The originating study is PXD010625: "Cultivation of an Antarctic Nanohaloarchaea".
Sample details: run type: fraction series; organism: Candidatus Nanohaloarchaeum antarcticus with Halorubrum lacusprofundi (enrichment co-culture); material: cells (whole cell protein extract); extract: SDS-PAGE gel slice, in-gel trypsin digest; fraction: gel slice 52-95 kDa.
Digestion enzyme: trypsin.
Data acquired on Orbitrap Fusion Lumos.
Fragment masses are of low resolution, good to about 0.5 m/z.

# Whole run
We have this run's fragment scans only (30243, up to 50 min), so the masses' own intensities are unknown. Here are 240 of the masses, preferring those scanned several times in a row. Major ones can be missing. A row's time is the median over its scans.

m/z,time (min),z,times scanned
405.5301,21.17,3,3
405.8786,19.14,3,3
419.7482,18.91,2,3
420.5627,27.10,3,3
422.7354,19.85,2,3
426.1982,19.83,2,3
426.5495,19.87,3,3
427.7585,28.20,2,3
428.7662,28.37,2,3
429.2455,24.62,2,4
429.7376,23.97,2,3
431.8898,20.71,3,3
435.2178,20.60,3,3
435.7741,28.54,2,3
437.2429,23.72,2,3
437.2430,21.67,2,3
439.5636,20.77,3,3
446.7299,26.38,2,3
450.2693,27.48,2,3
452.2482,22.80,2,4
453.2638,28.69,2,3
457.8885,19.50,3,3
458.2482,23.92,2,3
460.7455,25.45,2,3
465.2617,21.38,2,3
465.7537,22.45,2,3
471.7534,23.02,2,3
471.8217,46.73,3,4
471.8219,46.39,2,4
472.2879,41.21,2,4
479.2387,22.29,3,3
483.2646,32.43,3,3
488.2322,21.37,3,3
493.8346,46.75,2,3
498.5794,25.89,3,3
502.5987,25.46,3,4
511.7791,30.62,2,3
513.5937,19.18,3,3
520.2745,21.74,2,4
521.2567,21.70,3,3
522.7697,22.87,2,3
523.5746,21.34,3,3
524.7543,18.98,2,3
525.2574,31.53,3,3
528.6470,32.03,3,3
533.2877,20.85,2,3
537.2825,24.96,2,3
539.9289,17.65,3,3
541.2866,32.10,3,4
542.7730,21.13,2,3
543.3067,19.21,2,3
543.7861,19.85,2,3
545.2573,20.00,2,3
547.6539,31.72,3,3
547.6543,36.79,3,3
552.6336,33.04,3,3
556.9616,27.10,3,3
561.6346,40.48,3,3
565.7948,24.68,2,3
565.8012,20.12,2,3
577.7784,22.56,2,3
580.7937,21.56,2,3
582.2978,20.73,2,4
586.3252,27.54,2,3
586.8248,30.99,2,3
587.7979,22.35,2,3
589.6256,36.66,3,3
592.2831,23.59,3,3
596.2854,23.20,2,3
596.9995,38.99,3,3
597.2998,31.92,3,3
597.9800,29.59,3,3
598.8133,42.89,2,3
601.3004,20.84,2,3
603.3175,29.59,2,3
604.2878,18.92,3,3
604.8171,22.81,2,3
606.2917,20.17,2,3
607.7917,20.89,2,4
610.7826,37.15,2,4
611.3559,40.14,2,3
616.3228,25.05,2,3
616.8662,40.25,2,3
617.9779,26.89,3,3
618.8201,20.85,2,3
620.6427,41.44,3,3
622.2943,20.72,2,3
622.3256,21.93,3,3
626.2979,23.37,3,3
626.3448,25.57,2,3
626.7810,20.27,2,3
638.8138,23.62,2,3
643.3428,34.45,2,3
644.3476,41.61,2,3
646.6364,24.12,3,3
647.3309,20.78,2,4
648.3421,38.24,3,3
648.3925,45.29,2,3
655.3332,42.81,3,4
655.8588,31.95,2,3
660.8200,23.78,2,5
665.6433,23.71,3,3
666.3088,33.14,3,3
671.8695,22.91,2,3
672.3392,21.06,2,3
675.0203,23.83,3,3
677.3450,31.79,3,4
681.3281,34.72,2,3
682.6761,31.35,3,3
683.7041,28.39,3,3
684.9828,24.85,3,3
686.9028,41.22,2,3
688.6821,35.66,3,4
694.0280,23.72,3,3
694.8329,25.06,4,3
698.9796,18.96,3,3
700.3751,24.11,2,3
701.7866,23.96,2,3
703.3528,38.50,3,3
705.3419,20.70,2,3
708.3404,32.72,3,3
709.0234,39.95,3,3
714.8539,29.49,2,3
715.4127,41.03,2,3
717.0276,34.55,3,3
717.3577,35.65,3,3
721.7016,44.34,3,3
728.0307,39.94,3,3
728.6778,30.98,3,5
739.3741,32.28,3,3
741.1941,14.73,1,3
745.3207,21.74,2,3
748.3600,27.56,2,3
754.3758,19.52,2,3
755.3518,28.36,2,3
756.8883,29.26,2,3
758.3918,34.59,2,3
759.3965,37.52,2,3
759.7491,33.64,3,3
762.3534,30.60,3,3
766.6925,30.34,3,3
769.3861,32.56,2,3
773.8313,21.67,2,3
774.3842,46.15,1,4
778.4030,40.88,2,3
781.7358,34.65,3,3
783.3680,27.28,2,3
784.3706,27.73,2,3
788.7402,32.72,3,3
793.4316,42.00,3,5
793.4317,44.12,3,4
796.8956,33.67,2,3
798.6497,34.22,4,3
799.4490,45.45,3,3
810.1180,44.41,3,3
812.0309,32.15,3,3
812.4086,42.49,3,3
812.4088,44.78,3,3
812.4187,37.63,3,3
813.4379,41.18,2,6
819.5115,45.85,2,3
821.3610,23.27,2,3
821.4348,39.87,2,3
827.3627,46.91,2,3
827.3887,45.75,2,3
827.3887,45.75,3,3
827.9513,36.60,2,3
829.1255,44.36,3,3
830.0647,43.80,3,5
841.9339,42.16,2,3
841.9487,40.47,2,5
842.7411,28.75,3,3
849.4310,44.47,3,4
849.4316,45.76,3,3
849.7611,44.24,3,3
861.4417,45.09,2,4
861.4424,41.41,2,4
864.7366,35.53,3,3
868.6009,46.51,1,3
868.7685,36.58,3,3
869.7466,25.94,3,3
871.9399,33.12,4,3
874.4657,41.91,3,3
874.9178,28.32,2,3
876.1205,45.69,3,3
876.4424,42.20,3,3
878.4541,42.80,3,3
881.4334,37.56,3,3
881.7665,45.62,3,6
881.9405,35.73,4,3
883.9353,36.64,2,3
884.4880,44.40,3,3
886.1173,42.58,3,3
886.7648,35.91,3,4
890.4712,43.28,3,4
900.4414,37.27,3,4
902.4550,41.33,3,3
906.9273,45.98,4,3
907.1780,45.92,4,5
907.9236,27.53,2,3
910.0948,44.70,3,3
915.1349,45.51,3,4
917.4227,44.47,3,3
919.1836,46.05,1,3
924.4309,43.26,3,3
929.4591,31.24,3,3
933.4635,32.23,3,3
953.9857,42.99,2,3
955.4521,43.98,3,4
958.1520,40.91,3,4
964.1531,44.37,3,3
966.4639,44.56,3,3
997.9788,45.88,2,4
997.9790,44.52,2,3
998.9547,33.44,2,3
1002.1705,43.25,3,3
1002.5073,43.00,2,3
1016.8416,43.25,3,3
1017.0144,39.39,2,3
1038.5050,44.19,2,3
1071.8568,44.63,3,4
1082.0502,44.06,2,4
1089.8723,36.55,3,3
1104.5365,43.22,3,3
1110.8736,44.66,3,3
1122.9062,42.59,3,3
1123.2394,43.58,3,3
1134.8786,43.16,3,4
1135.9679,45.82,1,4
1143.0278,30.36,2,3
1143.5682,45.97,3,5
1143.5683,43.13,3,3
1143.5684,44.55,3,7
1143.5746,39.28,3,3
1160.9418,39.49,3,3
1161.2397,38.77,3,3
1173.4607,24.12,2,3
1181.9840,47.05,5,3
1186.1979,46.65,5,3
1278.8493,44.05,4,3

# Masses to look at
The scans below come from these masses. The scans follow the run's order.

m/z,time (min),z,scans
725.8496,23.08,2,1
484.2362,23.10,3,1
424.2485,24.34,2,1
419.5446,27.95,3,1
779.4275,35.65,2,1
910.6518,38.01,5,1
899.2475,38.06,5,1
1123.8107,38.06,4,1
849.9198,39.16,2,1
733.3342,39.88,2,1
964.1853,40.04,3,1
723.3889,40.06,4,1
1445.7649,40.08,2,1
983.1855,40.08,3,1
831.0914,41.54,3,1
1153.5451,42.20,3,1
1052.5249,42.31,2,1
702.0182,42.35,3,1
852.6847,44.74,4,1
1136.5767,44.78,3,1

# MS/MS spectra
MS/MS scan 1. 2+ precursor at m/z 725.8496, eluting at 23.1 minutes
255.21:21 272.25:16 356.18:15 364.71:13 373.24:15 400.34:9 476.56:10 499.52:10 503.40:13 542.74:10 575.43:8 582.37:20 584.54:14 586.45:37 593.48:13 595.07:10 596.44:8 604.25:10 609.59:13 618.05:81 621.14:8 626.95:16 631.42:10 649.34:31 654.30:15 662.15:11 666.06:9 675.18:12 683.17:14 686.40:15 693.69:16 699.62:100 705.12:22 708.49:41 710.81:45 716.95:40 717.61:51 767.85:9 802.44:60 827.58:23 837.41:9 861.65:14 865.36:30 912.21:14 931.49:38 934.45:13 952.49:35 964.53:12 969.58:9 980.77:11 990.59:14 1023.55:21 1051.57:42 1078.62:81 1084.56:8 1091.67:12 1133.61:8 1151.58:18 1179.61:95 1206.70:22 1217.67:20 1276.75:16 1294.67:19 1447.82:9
Peak annotations: 1179.61 [b(10)+], 618.05 [y(10)++], 1078.62 [y(9)+], 802.44 [y(7)+], 1051.57 [b(9)+], 716.95 [parent-H2O++], 931.49 [y(8)+], 586.45 [y(5)+], 952.49 [b(8)+], 649.34 [b(5)+], 865.36 [b(7)+], 1023.55 [a(9)+], 255.21 [y(2)-NH3+], 1217.67 [y(10)-NH3+], 1151.58 [a(10)+], 272.25 [y(2)+], 1276.75 [b(11)+], 356.18 [b(3)-NH3+], 373.24 [b(3)+], 503.40 [b(4)-NH3+], 934.45 [b(8)-H2O+], 499.52 [y(4)+], 631.42 [b(5)-H2O+], 837.41 [a(7)+], 400.34 [y(3)+]
Ranking:
  SERFESESVQPR	99%

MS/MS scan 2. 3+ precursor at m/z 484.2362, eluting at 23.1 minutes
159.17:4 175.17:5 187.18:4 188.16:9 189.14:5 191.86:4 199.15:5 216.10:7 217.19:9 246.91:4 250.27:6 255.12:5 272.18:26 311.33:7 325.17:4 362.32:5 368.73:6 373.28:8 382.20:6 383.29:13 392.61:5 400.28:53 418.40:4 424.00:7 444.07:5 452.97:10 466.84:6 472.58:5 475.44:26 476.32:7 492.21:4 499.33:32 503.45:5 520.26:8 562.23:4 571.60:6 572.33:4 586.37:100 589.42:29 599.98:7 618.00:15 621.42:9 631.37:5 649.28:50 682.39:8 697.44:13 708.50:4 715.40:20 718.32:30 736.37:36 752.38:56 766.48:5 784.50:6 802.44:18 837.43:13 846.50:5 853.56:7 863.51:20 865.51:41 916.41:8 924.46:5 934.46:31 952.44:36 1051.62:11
Same neutral mass as scan 1, at another charge and at about the same time. Shared peaks include scan 1's b(8)+, b(9)+, y(2)+, y(3)+, y(4)+, y(5)+, y(7)+ and y(10)++.
Peak annotations: 586.37 [y(5)+], 400.28 [y(3)+], 649.28 [b(5)+], 865.51 [b(7)+], 736.37 [b(6)+], 952.44 [b(8)+], 499.33 [y(4)+], 934.46 [b(8)-H2O+], 718.32 [b(6)-H2O+], 272.18 [y(2)+], 715.40 [y(6)+], 802.44 [y(7)+], 618.00 [y(10)++], 837.43 [a(7)+], 383.29 [y(3)-NH3+], 697.44 [y(6)-H2O+], 1051.62 [b(9)+], 621.42 [a(5)+], 217.19 [b(2)+], 373.28 [b(3)+], 520.26 [b(4)+], 682.39 [y(11)++], 368.73 [b(6)++], 250.27 [y(4)++], 175.17 [y(1)+], 199.15 [b(2)-H2O+], 631.37 [b(5)-H2O+], 325.17 [b(5)++], 187.18 [b(3)++]
Ranking:
  SERFESESVQPR	99%

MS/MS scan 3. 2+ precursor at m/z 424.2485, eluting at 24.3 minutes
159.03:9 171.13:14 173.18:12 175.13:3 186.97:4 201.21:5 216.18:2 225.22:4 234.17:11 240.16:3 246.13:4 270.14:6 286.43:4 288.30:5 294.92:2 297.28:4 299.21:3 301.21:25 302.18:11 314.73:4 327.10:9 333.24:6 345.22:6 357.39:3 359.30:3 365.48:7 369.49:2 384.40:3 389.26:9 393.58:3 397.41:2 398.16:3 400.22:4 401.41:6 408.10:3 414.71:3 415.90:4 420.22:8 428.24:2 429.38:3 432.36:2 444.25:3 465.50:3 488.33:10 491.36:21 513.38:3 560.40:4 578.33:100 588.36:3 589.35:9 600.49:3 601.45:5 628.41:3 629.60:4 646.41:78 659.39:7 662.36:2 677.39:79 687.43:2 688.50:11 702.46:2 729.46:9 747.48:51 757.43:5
Peak annotations: 578.33 [y(6)+], 677.39 [y(7)+], 491.36 [y(5)+], 171.13 [b(2)+], 234.17 [y(2)+], 420.22 [y(4)+], 659.39 [y(7)-H2O+], 333.24 [y(3)+], 270.14 [b(3)+], 560.40 [y(6)-H2O+], 216.18 [y(2)-H2O+], 428.24 [b(5)+]
Ranking:
  GLVSASVSK	90%

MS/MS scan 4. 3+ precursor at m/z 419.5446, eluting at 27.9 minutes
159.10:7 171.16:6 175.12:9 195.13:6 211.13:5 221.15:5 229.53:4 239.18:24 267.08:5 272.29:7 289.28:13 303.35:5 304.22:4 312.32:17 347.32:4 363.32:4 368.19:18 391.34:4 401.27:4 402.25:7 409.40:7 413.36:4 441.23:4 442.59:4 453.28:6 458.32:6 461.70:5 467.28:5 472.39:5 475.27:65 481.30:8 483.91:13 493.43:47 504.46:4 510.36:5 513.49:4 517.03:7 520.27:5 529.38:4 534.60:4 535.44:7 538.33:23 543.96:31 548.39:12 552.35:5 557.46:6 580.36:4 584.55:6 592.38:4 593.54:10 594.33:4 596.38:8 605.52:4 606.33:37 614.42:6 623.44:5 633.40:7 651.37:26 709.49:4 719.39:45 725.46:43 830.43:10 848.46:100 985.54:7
Peak annotations: 848.46 [y(6)+], 475.27 [y(3)+], 493.43 [y(7)++], 719.39 [y(5)+], 606.33 [y(4)+], 543.96 [y(8)++], 651.37 [b(6)+], 538.33 [b(5)+], 289.28 [y(2)+], 593.54 [y(9)++], 830.43 [y(6)-H2O+], 175.12 [y(1)+], 985.54 [y(7)+], 409.40 [b(4)+], 272.29 [b(3)+], 159.10 [imm. W], 633.40 [b(6)-H2O+], 171.16 [b(2)+], 520.27 [b(5)-H2O+]
Ranking:
  AVTHELMWNR	99%

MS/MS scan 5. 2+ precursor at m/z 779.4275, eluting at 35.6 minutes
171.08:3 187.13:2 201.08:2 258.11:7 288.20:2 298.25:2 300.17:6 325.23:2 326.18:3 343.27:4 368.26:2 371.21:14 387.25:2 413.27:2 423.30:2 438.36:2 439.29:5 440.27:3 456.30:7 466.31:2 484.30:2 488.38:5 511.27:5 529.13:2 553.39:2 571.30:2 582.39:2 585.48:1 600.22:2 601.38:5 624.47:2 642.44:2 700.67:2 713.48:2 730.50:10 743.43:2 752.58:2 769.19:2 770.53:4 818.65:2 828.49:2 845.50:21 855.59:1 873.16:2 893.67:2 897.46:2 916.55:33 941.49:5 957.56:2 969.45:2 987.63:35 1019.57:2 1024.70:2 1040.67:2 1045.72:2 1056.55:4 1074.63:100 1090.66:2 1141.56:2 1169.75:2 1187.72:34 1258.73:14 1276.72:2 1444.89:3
Peak annotations: 1074.63 [y(10)+], 987.63 [y(9)+], 1187.72 [y(11)+], 916.55 [y(8)+], 845.50 [y(7)+], 1258.73 [y(12)+], 371.21 [b(4)+], 730.50 [y(6)+], 456.30 [a(5)+], 300.17 [b(3)+], 601.38 [y(5)+], 488.38 [y(4)+], 770.53 [parent-H2O++], 1056.55 [y(10)-H2O+], 343.27 [a(4)+], 1444.89 [y(14)+], 171.08 [b(2)+], 484.30 [b(5)+], 642.44 [b(7)+], 288.20 [y(2)+], 553.39 [b(6)-H2O+], 571.30 [b(6)+], 1169.75 [y(11)-H2O+], 466.31 [b(5)-H2O+]
Ranking:
  LGEALSAADEITVLR	99%

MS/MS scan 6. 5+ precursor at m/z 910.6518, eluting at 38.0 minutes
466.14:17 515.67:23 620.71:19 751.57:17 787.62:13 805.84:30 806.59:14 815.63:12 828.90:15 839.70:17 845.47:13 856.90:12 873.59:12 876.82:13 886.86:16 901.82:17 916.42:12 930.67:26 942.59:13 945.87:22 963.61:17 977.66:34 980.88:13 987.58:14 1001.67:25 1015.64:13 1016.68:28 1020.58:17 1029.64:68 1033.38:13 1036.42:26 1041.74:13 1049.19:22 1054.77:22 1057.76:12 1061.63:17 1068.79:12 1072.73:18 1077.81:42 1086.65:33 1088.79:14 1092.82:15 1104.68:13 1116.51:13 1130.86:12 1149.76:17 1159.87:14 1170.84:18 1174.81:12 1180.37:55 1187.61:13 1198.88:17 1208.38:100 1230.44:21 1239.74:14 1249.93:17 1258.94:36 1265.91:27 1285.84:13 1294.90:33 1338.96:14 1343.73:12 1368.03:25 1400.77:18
Peak annotations: 1208.38 [y(20)++], 1029.64 [b(10)+], 1258.94 [y(21)++], 930.67 [b(9)+], 1368.03 [y(23)++], 620.71 [b(12)++], 1400.77 [y(12)+], 963.61 [y(8)+], 1061.63 [y(9)-NH3+], 751.57 [y(6)+], 1149.76 [y(10)+], 1239.74 [b(12)+], 1159.87 [y(19)++], 1116.51 [b(21)++], 873.59 [b(8)+]
Ranking:
  IADIAHDHGVPLFVDNTFATPYLC(+57.02)RPLDH(+57.02)GADLVWESTTK	15%
  IADIAHDHGVPLFVDNTFATPYLC(+57.02)RPLD(+57.02)HGADLVWESTTK	5%
  IADIAHDHGVPLFVDNTFATPYLC(+57.02)RPLDHGAD(+57.02)LVWESTTK	5%
  something else	75%
The site of the modification is ambiguous.

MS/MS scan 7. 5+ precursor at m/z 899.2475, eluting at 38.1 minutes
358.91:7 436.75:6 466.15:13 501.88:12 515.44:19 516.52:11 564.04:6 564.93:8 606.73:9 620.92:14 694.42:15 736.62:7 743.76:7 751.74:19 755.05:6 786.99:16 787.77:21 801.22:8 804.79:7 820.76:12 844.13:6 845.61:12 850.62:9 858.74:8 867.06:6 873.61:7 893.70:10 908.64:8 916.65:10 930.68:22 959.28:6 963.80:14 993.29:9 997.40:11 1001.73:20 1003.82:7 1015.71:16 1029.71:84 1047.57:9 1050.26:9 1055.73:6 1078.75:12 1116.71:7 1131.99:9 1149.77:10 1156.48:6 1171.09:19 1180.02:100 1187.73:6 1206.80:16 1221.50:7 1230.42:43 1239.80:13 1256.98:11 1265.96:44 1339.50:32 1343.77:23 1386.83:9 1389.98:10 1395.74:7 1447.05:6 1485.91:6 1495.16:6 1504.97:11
Peak annotations: 1180.02 [y(20)++], 1029.71 [b(10)+], 1265.96 [y(22)++], 1230.42 [y(21)++], 1339.50 [y(23)++], 1343.77 [y(12)+], 930.68 [b(9)+], 1001.73 [a(10)+], 751.74 [y(6)+], 515.44 [b(10)++], 1206.80 [y(11)+], 963.80 [y(8)+], 466.15 [b(9)++], 1239.80 [b(12)+], 1078.75 [y(9)+], 820.76 [y(21)+++], 845.61 [a(8)+], 1256.98 [y(22)-H2O++], 1389.98 [y(24)++], 1149.77 [y(10)+], 850.62 [y(7)+], 993.29 [y(17)++], 1386.83 [b(13)+], 801.22 [b(15)++], 908.64 [b(17)++], 1221.50 [y(21)-H2O++], 873.61 [b(8)+], 1116.71 [b(21)++], 743.76 [b(14)++], 736.62 [b(7)+], 1485.91 [b(14)+], 1447.05 [y(25)++], 564.04 [b(11)++]
Ranking:
  IADIAHDHGVPLFVDNTFATPYLC(+57.02)RPLDHGADLVWESTTK	99%

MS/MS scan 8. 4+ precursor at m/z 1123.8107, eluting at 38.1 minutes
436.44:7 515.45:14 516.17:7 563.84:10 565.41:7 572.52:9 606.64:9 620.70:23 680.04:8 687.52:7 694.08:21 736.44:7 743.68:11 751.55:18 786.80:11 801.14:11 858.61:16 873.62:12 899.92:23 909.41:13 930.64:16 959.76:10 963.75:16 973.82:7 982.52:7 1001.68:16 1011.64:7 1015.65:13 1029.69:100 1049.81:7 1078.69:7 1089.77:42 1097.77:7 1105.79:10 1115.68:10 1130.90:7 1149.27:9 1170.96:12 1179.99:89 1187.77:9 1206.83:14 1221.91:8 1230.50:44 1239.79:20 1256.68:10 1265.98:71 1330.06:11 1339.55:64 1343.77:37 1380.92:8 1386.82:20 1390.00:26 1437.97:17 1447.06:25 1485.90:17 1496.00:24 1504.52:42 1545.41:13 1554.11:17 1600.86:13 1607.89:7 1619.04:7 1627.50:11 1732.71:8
Same neutral mass as scan 7, at another charge and at about the same time. Shared peaks include scan 7's y(11)+, y(12)+, y(20)++, y(21)++, y(22)++, y(23)++, y(24)++ and y(25)++.
Peak annotations: 1029.69 [b(10)+], 1179.99 [y(20)++], 1265.98 [y(22)++], 1339.55 [y(23)++], 1230.50 [y(21)++], 1504.52 [y(26)++], 1343.77 [y(12)+], 1390.00 [y(24)++], 1447.06 [y(25)++], 620.70 [b(12)++], 694.08 [b(13)++], 1239.79 [b(12)+], 1386.82 [b(13)+], 751.55 [y(6)+], 1554.11 [y(27)++], 1485.90 [b(14)+], 1437.97 [y(25)-H2O++], 930.64 [b(9)+], 1001.68 [a(10)+], 963.75 [y(8)+], 1206.83 [y(11)+], 515.45 [b(10)++], 1600.86 [b(15)+], 873.62 [b(8)+], 1170.96 [y(20)-H2O++], 1627.50 [y(28)++], 743.68 [b(14)++], 786.80 [y(14)++ or y(20)+++], 801.14 [b(15)++], 1115.68 [b(30)+++], 1380.92 [y(24)-H2O++], 1732.71 [y(30)++], 736.44 [b(7)+], 1078.69 [y(9)+], 436.44 [y(4)+], 1049.81 [y(18)++], 1011.64 [b(10)-H2O+], 565.41 [y(5)+]
Ranking:
  IADIAHDHGVPLFVDNTFATPYLC(+57.02)RPLDHGADLVWESTTK	99%

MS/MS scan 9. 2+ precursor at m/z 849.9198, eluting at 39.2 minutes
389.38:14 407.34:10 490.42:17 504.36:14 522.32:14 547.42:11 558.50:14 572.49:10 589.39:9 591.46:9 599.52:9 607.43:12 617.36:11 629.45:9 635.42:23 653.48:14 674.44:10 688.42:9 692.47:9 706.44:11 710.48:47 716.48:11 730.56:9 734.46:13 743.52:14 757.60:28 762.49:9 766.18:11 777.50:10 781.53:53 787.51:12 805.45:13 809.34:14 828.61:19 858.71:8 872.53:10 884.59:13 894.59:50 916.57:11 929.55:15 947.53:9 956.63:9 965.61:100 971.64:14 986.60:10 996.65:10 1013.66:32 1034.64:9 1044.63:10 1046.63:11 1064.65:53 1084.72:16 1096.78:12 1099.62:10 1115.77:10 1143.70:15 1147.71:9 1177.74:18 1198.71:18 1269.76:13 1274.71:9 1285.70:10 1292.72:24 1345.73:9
Peak annotations: 965.61 [y(10)+], 1064.65 [y(11)+], 781.53 [y(8)+], 894.59 [y(9)+], 710.48 [y(7)+], 1292.72 [y(13)+ or b(13)-H2O+], 635.42 [b(6)+], 1177.74 [y(12)+], 490.42 [y(5)+], 522.32 [b(5)+], 971.64 [b(10)-H2O+], 504.36 [b(5)-H2O+], 653.48 [y(6)+], 389.38 [y(4)+], 734.46 [b(7)+], 805.45 [b(8)+], 787.51 [b(8)-H2O+], 607.43 [a(6)+], 716.48 [b(7)-H2O+], 1046.63 [b(11)+], 706.44 [a(7)+], 617.36 [b(6)-H2O+], 407.34 [b(4)+], 692.47 [y(7)-H2O+]
Ranking:
  DSGFDLVALAGYTNAGK	99%

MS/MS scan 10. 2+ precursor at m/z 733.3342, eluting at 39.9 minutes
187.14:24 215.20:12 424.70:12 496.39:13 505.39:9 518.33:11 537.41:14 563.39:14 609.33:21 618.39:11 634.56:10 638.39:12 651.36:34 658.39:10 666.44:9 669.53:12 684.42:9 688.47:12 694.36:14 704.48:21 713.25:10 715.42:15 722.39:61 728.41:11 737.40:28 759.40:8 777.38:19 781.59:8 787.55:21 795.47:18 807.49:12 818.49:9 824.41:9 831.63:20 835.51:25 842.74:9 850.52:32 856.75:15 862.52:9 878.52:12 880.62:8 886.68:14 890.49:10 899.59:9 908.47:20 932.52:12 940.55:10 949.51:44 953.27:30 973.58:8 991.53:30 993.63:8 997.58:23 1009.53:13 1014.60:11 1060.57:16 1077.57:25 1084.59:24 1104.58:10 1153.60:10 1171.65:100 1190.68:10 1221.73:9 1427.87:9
Peak annotations: -
Ranking: no peptide assigned

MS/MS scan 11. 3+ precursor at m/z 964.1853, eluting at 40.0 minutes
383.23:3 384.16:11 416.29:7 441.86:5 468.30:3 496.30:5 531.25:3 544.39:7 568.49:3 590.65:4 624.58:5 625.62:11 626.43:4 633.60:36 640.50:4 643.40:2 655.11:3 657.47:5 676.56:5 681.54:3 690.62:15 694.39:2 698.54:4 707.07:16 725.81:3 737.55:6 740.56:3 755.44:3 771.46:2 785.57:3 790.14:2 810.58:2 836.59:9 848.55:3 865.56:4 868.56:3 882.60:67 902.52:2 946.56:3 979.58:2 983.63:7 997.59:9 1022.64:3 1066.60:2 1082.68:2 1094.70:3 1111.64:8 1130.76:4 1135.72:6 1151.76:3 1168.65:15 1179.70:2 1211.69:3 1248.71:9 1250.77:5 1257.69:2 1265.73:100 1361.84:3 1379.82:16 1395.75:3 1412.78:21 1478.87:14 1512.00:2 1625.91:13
Peak annotations: 1265.73 [y(12)+], 882.60 [y(8)+], 633.60 [y(12)++], 1412.78 [y(13)+], 1379.82 [b(13)+], 707.07 [y(13)++], 1168.65 [y(11)+], 690.62 [b(13)++], 1478.87 [b(14)+], 1625.91 [b(15)+], 836.59 [b(8)+], 1248.71 [y(12)-NH3+], 997.59 [y(9)+], 1111.64 [y(10)+], 416.29 [y(4)+], 544.39 [y(5)+], 1135.72 [b(11)+], 737.55 [b(7)+], 1250.77 [b(12)+], 441.86 [y(8)++], 496.30 [b(5)+], 657.47 [y(6)+], 640.50 [y(6)-NH3+], 865.56 [y(8)-NH3+], 383.23 [b(4)+], 1022.64 [b(10)+], 785.57 [y(7)+], 1094.70 [y(10)-NH3+], 468.30 [a(5)+], 568.49 [b(11)++], 1395.75 [y(13)-NH3+], 979.58 [y(9)-H2O+]
Ranking:
  APVDIKLVEGLDEVFPGNDPQLQGALR	99%

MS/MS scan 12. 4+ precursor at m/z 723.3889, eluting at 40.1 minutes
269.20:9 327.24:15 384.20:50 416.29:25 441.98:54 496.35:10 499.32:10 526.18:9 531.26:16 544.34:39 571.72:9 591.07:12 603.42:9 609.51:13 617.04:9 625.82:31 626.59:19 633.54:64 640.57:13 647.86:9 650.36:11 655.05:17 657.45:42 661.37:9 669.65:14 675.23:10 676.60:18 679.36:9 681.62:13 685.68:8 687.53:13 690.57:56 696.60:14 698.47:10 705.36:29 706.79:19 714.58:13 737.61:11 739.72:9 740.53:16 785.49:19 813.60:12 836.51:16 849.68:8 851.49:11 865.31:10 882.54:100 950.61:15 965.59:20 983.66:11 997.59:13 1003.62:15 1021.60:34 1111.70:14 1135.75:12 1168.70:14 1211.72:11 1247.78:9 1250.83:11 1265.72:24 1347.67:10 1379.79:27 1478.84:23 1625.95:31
The same neutral mass as scan 11, at another charge and at about the same time. Recurring here: that scan's y(8)+, y(8)++, y(9)+, y(10)+, y(11)+, y(12)+, y(12)++ and y(13)++.
Peak annotations: 882.54 [y(8)+], 633.54 [y(12)++], 690.57 [b(13)++], 441.98 [y(8)++], 657.45 [y(6)+], 544.34 [y(5)+], 625.82 [b(12)++], 1625.95 [b(15)+], 1379.79 [b(13)+], 416.29 [y(4)+], 1265.72 [y(12)+], 1478.84 [b(14)+], 965.59 [b(9)+], 706.79 [y(13)++], 785.49 [y(7)+], 836.51 [b(8)+], 1111.70 [y(10)+], 1168.70 [y(11)+], 997.59 [y(9)+], 681.62 [b(13)-H2O++], 1135.75 [b(11)+], 813.60 [b(15)++], 1250.83 [b(12)+], 737.61 [b(7)+], 499.32 [y(9)++], 496.35 [b(5)+]
Ranking:
  APVDIKLVEGLDEVFPGNDPQLQGALR	99%

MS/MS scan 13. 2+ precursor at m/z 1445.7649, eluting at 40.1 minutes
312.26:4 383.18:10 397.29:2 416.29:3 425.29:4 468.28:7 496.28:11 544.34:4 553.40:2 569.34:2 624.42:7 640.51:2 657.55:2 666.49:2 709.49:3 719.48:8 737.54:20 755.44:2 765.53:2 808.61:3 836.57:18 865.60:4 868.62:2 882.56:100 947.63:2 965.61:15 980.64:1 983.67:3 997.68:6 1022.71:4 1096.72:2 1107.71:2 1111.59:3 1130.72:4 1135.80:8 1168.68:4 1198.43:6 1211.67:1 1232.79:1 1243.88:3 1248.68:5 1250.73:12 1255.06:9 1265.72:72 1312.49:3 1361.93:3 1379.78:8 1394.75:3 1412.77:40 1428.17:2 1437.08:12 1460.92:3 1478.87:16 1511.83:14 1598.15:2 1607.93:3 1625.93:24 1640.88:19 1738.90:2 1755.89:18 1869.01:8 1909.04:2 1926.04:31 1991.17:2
The same neutral mass as scan 12, at another charge and at about the same time. The peaks in common include that scan's b(15)+, y(4)+, y(5)+, y(8)+, y(9)+, y(10)+, y(11)+ and y(12)+.
Peak annotations: 882.56 [y(8)+], 1265.72 [y(12)+], 1412.77 [y(13)+], 1926.04 [y(18)+], 1625.93 [b(15)+], 737.54 [b(7)+], 1640.88 [y(15)+], 1755.89 [y(16)+], 836.57 [b(8)+], 1478.87 [b(14)+], 965.61 [b(9)+], 1511.83 [y(14)+], 1437.08 [parent-H2O++], 1250.73 [b(12)+], 496.28 [b(5)+], 383.18 [b(4)+], 1255.06 [y(23)++], 719.48 [b(7)-H2O+], 1869.01 [y(17)+], 1135.80 [b(11)+], 1379.78 [b(13)+], 468.28 [a(5)+], 624.42 [b(6)+], 997.68 [y(9)+], 1198.43 [y(22)++], 1248.68 [y(12)-NH3+], 1168.68 [y(11)+], 1022.71 [b(10)+], 544.34 [y(5)+], 865.60 [y(8)-NH3+], 709.49 [a(7)+], 416.29 [y(4)+], 1312.49 [y(24)++], 1111.59 [y(10)+], 1607.93 [b(15)-H2O+], 1460.92 [b(14)-H2O+], 1394.75 [y(13)-H2O+], 808.61 [a(8)+], 1991.17 [b(19)-H2O+], 947.63 [b(9)-H2O+], 640.51 [y(6)-NH3+], 1738.90 [y(16)-NH3+], 1107.71 [a(11)+], 1909.04 [y(18)-NH3+], 1232.79 [b(12)-H2O+]
Ranking:
  APVDIKLVEGLDEVFPGNDPQLQGALR	99%

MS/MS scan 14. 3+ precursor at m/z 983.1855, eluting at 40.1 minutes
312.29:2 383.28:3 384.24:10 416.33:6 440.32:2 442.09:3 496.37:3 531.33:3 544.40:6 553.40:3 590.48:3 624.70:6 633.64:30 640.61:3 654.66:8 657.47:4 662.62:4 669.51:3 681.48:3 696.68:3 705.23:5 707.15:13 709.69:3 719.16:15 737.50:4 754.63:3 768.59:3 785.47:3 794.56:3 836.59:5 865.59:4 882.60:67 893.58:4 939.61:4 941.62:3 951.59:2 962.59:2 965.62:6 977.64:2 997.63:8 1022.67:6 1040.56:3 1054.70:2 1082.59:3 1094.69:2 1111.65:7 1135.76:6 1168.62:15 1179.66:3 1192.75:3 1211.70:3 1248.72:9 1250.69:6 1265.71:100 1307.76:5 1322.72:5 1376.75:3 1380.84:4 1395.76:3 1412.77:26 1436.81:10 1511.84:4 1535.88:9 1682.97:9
Peak annotations: 1265.71 [y(12)+], 882.60 [y(8)+], 633.64 [y(12)++], 1412.77 [y(13)+], 719.16 [b(13)++], 1168.62 [y(11)+], 707.15 [y(13)++], 1436.81 [b(13)+], 1248.72 [y(12)-NH3+], 1535.88 [b(14)+], 1682.97 [b(15)+], 654.66 [b(12)++], 997.63 [y(9)+], 1111.65 [y(10)+], 1022.67 [b(10)+], 965.62 [b(9)+], 544.40 [y(5)+], 416.33 [y(4)+], 1135.76 [b(11)+], 1307.76 [b(12)+], 836.59 [b(8)+], 737.50 [b(7)+], 657.47 [y(6)+], 865.59 [y(8)-NH3+], 1511.84 [y(14)+], 496.37 [b(5)+], 785.47 [y(7)+], 1395.76 [y(13)-NH3+], 383.28 [b(4)+], 1094.69 [y(10)-NH3+]
Ranking:
  APVDIKLVEGLD(+57.02)EVFPGNDPQLQGALR	30%
  APVDIKLVEGLDE(+57.02)VFPGNDPQLQGALR	15%
  (+57.02)-APVDIKLVEGLDEVFPGNDPQLQGALR	10%
  APVD(+57.02)IKLVEGLDEVFPGNDPQLQGALR	10%
  something else	35%
The site of the modification is ambiguous.

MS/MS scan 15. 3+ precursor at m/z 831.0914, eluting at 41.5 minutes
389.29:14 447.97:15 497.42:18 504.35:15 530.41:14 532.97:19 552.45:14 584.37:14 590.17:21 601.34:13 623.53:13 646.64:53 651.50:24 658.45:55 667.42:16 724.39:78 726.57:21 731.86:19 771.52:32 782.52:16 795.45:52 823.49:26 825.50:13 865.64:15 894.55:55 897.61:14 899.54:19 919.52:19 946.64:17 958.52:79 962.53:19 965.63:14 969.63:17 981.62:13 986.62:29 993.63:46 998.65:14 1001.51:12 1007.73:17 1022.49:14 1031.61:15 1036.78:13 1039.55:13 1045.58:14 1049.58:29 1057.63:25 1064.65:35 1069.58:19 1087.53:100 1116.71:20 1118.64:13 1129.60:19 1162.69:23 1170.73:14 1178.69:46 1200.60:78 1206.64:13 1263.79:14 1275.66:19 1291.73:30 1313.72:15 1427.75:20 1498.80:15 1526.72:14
Peak annotations: 1087.53 [y(9)+], 958.52 [y(8)+], 1200.60 [y(10)+], 724.39 [y(6)+], 894.55 [b(9)+], 646.64 [b(13)++], 795.45 [y(7)+], 1178.69 [b(12)+], 993.63 [b(10)+], 1064.65 [b(11)+], 1291.73 [b(13)+], 823.49 [b(8)+], 651.50 [b(6)+], 590.17 [b(12)++], 1427.75 [y(12)+], 532.97 [b(11)++], 497.42 [b(10)++], 667.42 [y(5)+], 447.97 [b(9)++], 504.35 [y(4)+], 1498.80 [y(13)+], 1313.72 [y(11)+], 389.29 [y(3)+], 965.63 [a(10)+], 552.45 [b(5)+]
Ranking:
  ARNPIVGDAVANLLEYAGYDVDR	99%

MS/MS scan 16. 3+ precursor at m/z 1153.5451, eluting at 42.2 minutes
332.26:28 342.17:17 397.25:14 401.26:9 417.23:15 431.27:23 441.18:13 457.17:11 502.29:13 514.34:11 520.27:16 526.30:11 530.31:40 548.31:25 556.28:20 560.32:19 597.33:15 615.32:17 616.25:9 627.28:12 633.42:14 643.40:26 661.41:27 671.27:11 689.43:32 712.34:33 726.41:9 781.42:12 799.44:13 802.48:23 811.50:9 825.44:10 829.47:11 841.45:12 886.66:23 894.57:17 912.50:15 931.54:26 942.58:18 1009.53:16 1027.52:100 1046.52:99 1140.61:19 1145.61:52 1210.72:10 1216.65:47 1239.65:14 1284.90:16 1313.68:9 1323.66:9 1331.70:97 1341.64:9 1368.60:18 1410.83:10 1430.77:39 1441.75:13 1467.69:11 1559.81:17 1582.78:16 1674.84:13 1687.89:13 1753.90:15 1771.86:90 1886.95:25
Peak annotations: 1046.52 [y(10)+], 1331.70 [y(13)+], 1771.86 [y(17)+], 1145.61 [y(11)+], 1216.65 [y(12)+], 530.31 [b(5)-H2O+], 1430.77 [y(14)+], 689.43 [y(7)+], 332.26 [y(4)+], 661.41 [b(6)+], 931.54 [y(9)+], 643.40 [b(6)-H2O+], 548.31 [b(5)+], 1886.95 [y(18)+], 802.48 [y(8)+], 886.66 [y(17)++], 431.27 [y(5)+], 560.32 [y(6)+], 942.58 [b(9)+], 1559.81 [y(15)+], 417.23 [b(4)-H2O+], 1753.90 [y(17)-H2O+], 1239.65 [b(12)-H2O+], 633.42 [a(6)+], 1674.84 [y(16)+], 1687.89 [b(16)+], 829.47 [b(8)+], 1313.68 [y(13)-H2O+], 811.50 [b(8)-H2O+]
Ranking:
  FGETIIPAIDEADSLDPDEVDAVDEIEEVGGAK	99%

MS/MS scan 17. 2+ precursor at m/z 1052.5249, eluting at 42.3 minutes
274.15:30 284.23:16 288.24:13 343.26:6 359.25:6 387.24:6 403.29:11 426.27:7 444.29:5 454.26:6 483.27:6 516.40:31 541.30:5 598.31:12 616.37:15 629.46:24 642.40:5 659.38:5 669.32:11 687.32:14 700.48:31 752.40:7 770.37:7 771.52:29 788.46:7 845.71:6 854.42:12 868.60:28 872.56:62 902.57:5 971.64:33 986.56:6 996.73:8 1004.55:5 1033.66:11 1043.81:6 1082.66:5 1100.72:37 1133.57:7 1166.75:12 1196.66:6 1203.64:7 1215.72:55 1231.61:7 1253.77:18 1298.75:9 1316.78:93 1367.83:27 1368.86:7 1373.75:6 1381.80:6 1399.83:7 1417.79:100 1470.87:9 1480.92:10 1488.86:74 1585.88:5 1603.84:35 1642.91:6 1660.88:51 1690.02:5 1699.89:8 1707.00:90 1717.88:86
Peak annotations: 1417.79 [y(13)+], 1316.78 [y(12)+], 1717.88 [y(17)+], 1488.86 [y(14)+], 872.56 [y(8)+], 1215.72 [y(11)+], 1660.88 [y(16)+], 1100.72 [y(10)+], 1603.84 [y(15)+], 971.64 [y(9)+], 516.40 [y(4)+], 700.48 [y(6)+], 274.15 [b(3)+], 771.52 [y(7)+], 629.46 [y(5)+], 616.37 [b(7)+], 687.32 [b(8)+], 288.24 [y(2)+], 598.31 [b(7)-H2O+], 403.29 [y(3)+], 669.32 [b(8)-H2O+], 1298.75 [y(12)-H2O+], 1470.87 [y(14)-H2O+], 1699.89 [y(17)-H2O+], 788.46 [b(9)+], 1399.83 [y(13)-H2O+], 1133.57 [b(12)+], 426.27 [b(5)-H2O+], 770.37 [b(9)-H2O+], 986.56 [b(11)-H2O+], 1043.81 [parent-H2O++], 1642.91 [y(16)-H2O+], 483.27 [b(6)-H2O+], 387.24 [b(4)+], 359.25 [a(4)+], 1082.66 [y(10)-H2O+], 1585.88 [y(15)-H2O+], 444.29 [b(5)+], 1004.55 [b(11)+], 659.38 [a(8)+]
Ranking:
  TGDLGGDATTDEVTAAILDRL	99%

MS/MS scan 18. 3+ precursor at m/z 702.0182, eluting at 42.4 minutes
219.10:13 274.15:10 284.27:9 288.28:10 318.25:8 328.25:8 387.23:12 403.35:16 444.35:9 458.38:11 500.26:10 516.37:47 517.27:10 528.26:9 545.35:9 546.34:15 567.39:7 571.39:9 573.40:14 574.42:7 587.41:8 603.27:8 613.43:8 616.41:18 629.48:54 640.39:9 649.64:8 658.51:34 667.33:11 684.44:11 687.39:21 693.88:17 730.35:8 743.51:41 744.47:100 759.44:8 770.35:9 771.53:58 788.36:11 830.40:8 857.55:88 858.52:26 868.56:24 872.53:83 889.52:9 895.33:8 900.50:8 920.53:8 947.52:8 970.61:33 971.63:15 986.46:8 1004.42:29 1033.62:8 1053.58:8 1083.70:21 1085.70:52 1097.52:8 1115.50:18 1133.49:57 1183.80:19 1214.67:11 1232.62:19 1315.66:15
Same neutral mass as scan 17, at another charge and at about the same time. Shared peaks include that scan's b(12)+, y(2)+, y(3)+, y(4)+, y(5)+, y(7)+, y(8)+ and y(9)+.
Peak annotations: 872.53 [y(8)+], 771.53 [y(7)+], 1133.49 [b(12)+], 629.48 [y(5)+], 516.37 [y(4)+], 658.51 [b(14)-H2O++], 1004.42 [b(11)+], 687.39 [b(8)+], 1083.70 [y(10)-NH3+], 1232.62 [b(13)+], 616.41 [b(7)+], 1115.50 [b(12)-H2O+], 693.88 [b(15)-H2O++], 403.35 [y(3)+], 971.63 [y(9)+], 1315.66 [b(14)-H2O+], 387.23 [b(4)+], 667.33 [b(14)++], 788.36 [b(9)+], 288.28 [y(2)+], 274.15 [b(3)+], 517.27 [y(4)+ iso1], 889.52 [b(10)+], 444.35 [b(5)+], 770.35 [b(9)-H2O+], 986.46 [b(11)-H2O+], 567.39 [b(12)++]
Ranking:
  TGDLGGDATTDEVTAAILDRL	99%

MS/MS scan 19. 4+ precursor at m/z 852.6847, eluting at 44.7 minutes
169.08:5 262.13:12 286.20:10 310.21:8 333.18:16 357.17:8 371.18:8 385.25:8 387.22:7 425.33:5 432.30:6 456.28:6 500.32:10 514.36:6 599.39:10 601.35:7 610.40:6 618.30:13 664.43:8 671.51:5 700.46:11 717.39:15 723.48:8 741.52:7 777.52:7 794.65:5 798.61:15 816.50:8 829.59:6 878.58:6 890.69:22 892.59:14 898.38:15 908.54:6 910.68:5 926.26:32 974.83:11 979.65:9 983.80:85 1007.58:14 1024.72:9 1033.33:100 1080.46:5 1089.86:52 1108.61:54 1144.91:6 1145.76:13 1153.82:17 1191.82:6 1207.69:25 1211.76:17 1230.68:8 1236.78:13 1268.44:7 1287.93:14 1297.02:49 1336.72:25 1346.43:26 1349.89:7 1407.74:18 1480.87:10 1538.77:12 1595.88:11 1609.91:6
Peak annotations: 1033.33 [y(19)++], 983.80 [y(18)++], 1108.61 [y(10)+], 1089.86 [y(20)++], 1297.02 [y(24)++], 926.26 [y(17)++], 1346.43 [y(25)++], 890.69 [y(16)++], 1153.82 [y(21)++], 333.18 [b(3)+], 798.61 [y(14)++], 717.39 [b(7)+], 1236.78 [y(11)+], 618.30 [b(6)+], 262.13 [b(2)+], 1538.77 [y(29)++], 1595.88 [y(14)+], 1480.87 [y(13)+], 979.65 [y(9)+], 723.48 [y(6)+], 1230.68 [b(12)+], 310.21 [y(2)+], 816.50 [b(8)+], 1349.89 [y(12)+], 777.52 [y(7)-NH3+], 1268.44 [y(23)++], 601.35 [b(6)-NH3+], 908.54 [y(8)+], 432.30 [b(4)+], 425.33 [y(3)+], 794.65 [y(7)+]
Ranking:
  FNAVDAVVGNDQLVDAAIDMLKEANAGKLDYK	99%

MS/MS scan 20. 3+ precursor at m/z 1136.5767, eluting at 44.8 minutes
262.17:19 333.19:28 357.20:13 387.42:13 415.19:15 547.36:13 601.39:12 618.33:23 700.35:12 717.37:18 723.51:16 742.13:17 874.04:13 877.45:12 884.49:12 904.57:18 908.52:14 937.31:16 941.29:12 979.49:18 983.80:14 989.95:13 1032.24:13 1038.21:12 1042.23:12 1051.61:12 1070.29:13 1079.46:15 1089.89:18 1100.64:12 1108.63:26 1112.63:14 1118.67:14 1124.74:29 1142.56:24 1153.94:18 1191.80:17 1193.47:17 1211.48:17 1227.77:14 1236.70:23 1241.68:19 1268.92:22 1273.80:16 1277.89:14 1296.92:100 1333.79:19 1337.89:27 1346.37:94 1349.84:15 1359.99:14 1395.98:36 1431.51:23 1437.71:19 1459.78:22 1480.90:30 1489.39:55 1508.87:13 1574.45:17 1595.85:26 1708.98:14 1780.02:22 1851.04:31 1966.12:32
The same neutral mass as scan 19, in a different charge state and at about the same time. Shared peaks include that scan's y(12)+, y(13)+, y(14)+, y(18)++, y(20)++, y(21)++, y(24)++ and y(25)++.
Peak annotations: 1296.92 [y(24)++], 1346.37 [y(25)++], 1395.98 [y(26)++], 1966.12 [y(18)+], 1851.04 [y(17)+], 1480.90 [y(13)+], 333.19 [b(3)+], 1595.85 [y(14)+], 1108.63 [y(10)+], 1431.51 [y(27)++], 1236.70 [y(11)+], 618.33 [b(6)+], 1780.02 [y(16)+], 262.17 [b(2)+], 1241.68 [b(24)-H2O++], 1089.89 [y(20)++], 1153.94 [y(21)++], 717.37 [b(7)+], 979.49 [y(9)+], 1211.48 [y(22)++], 723.51 [y(6)+], 1349.84 [y(12)+], 415.19 [b(4)-NH3+], 908.52 [y(8)+], 1708.98 [y(15)+], 983.80 [y(18)++], 547.36 [b(5)+], 700.35 [b(7)-NH3+], 601.39 [b(6)-NH3+]
Ranking:
  FNAVDAVVGNDQLVDAAIDMLKEANAGKLDYK	99%

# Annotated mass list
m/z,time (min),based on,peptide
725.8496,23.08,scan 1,SERFESESVQPR
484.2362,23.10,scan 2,SERFESESVQPR
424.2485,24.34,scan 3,GLVSASVSK
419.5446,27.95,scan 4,AVTHELMWNR
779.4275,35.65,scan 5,LGEALSAADEITVLR
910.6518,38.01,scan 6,IADIAHDHGVPLFVDNTFATPYLC(+57.02)RPLDH(+57.02)GADLVWESTTK (only a guess)
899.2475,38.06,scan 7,IADIAHDHGVPLFVDNTFATPYLC(+57.02)RPLDHGADLVWESTTK
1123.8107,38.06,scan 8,IADIAHDHGVPLFVDNTFATPYLC(+57.02)RPLDHGADLVWESTTK
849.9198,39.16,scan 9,DSGFDLVALAGYTNAGK
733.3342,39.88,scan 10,unlabelled
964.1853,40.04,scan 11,APVDIKLVEGLDEVFPGNDPQLQGALR
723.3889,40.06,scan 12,APVDIKLVEGLDEVFPGNDPQLQGALR
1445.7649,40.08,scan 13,APVDIKLVEGLDEVFPGNDPQLQGALR
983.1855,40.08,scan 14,APVDIKLVEGLD(+57.02)EVFPGNDPQLQGALR (only a guess)
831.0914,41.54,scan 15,ARNPIVGDAVANLLEYAGYDVDR
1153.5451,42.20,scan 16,FGETIIPAIDEADSLDPDEVDAVDEIEEVGGAK
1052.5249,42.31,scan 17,TGDLGGDATTDEVTAAILDRL
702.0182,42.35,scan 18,TGDLGGDATTDEVTAAILDRL
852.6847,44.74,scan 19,FNAVDAVVGNDQLVDAAIDMLKEANAGKLDYK
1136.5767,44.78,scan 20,FNAVDAVVGNDQLVDAAIDMLKEANAGKLDYK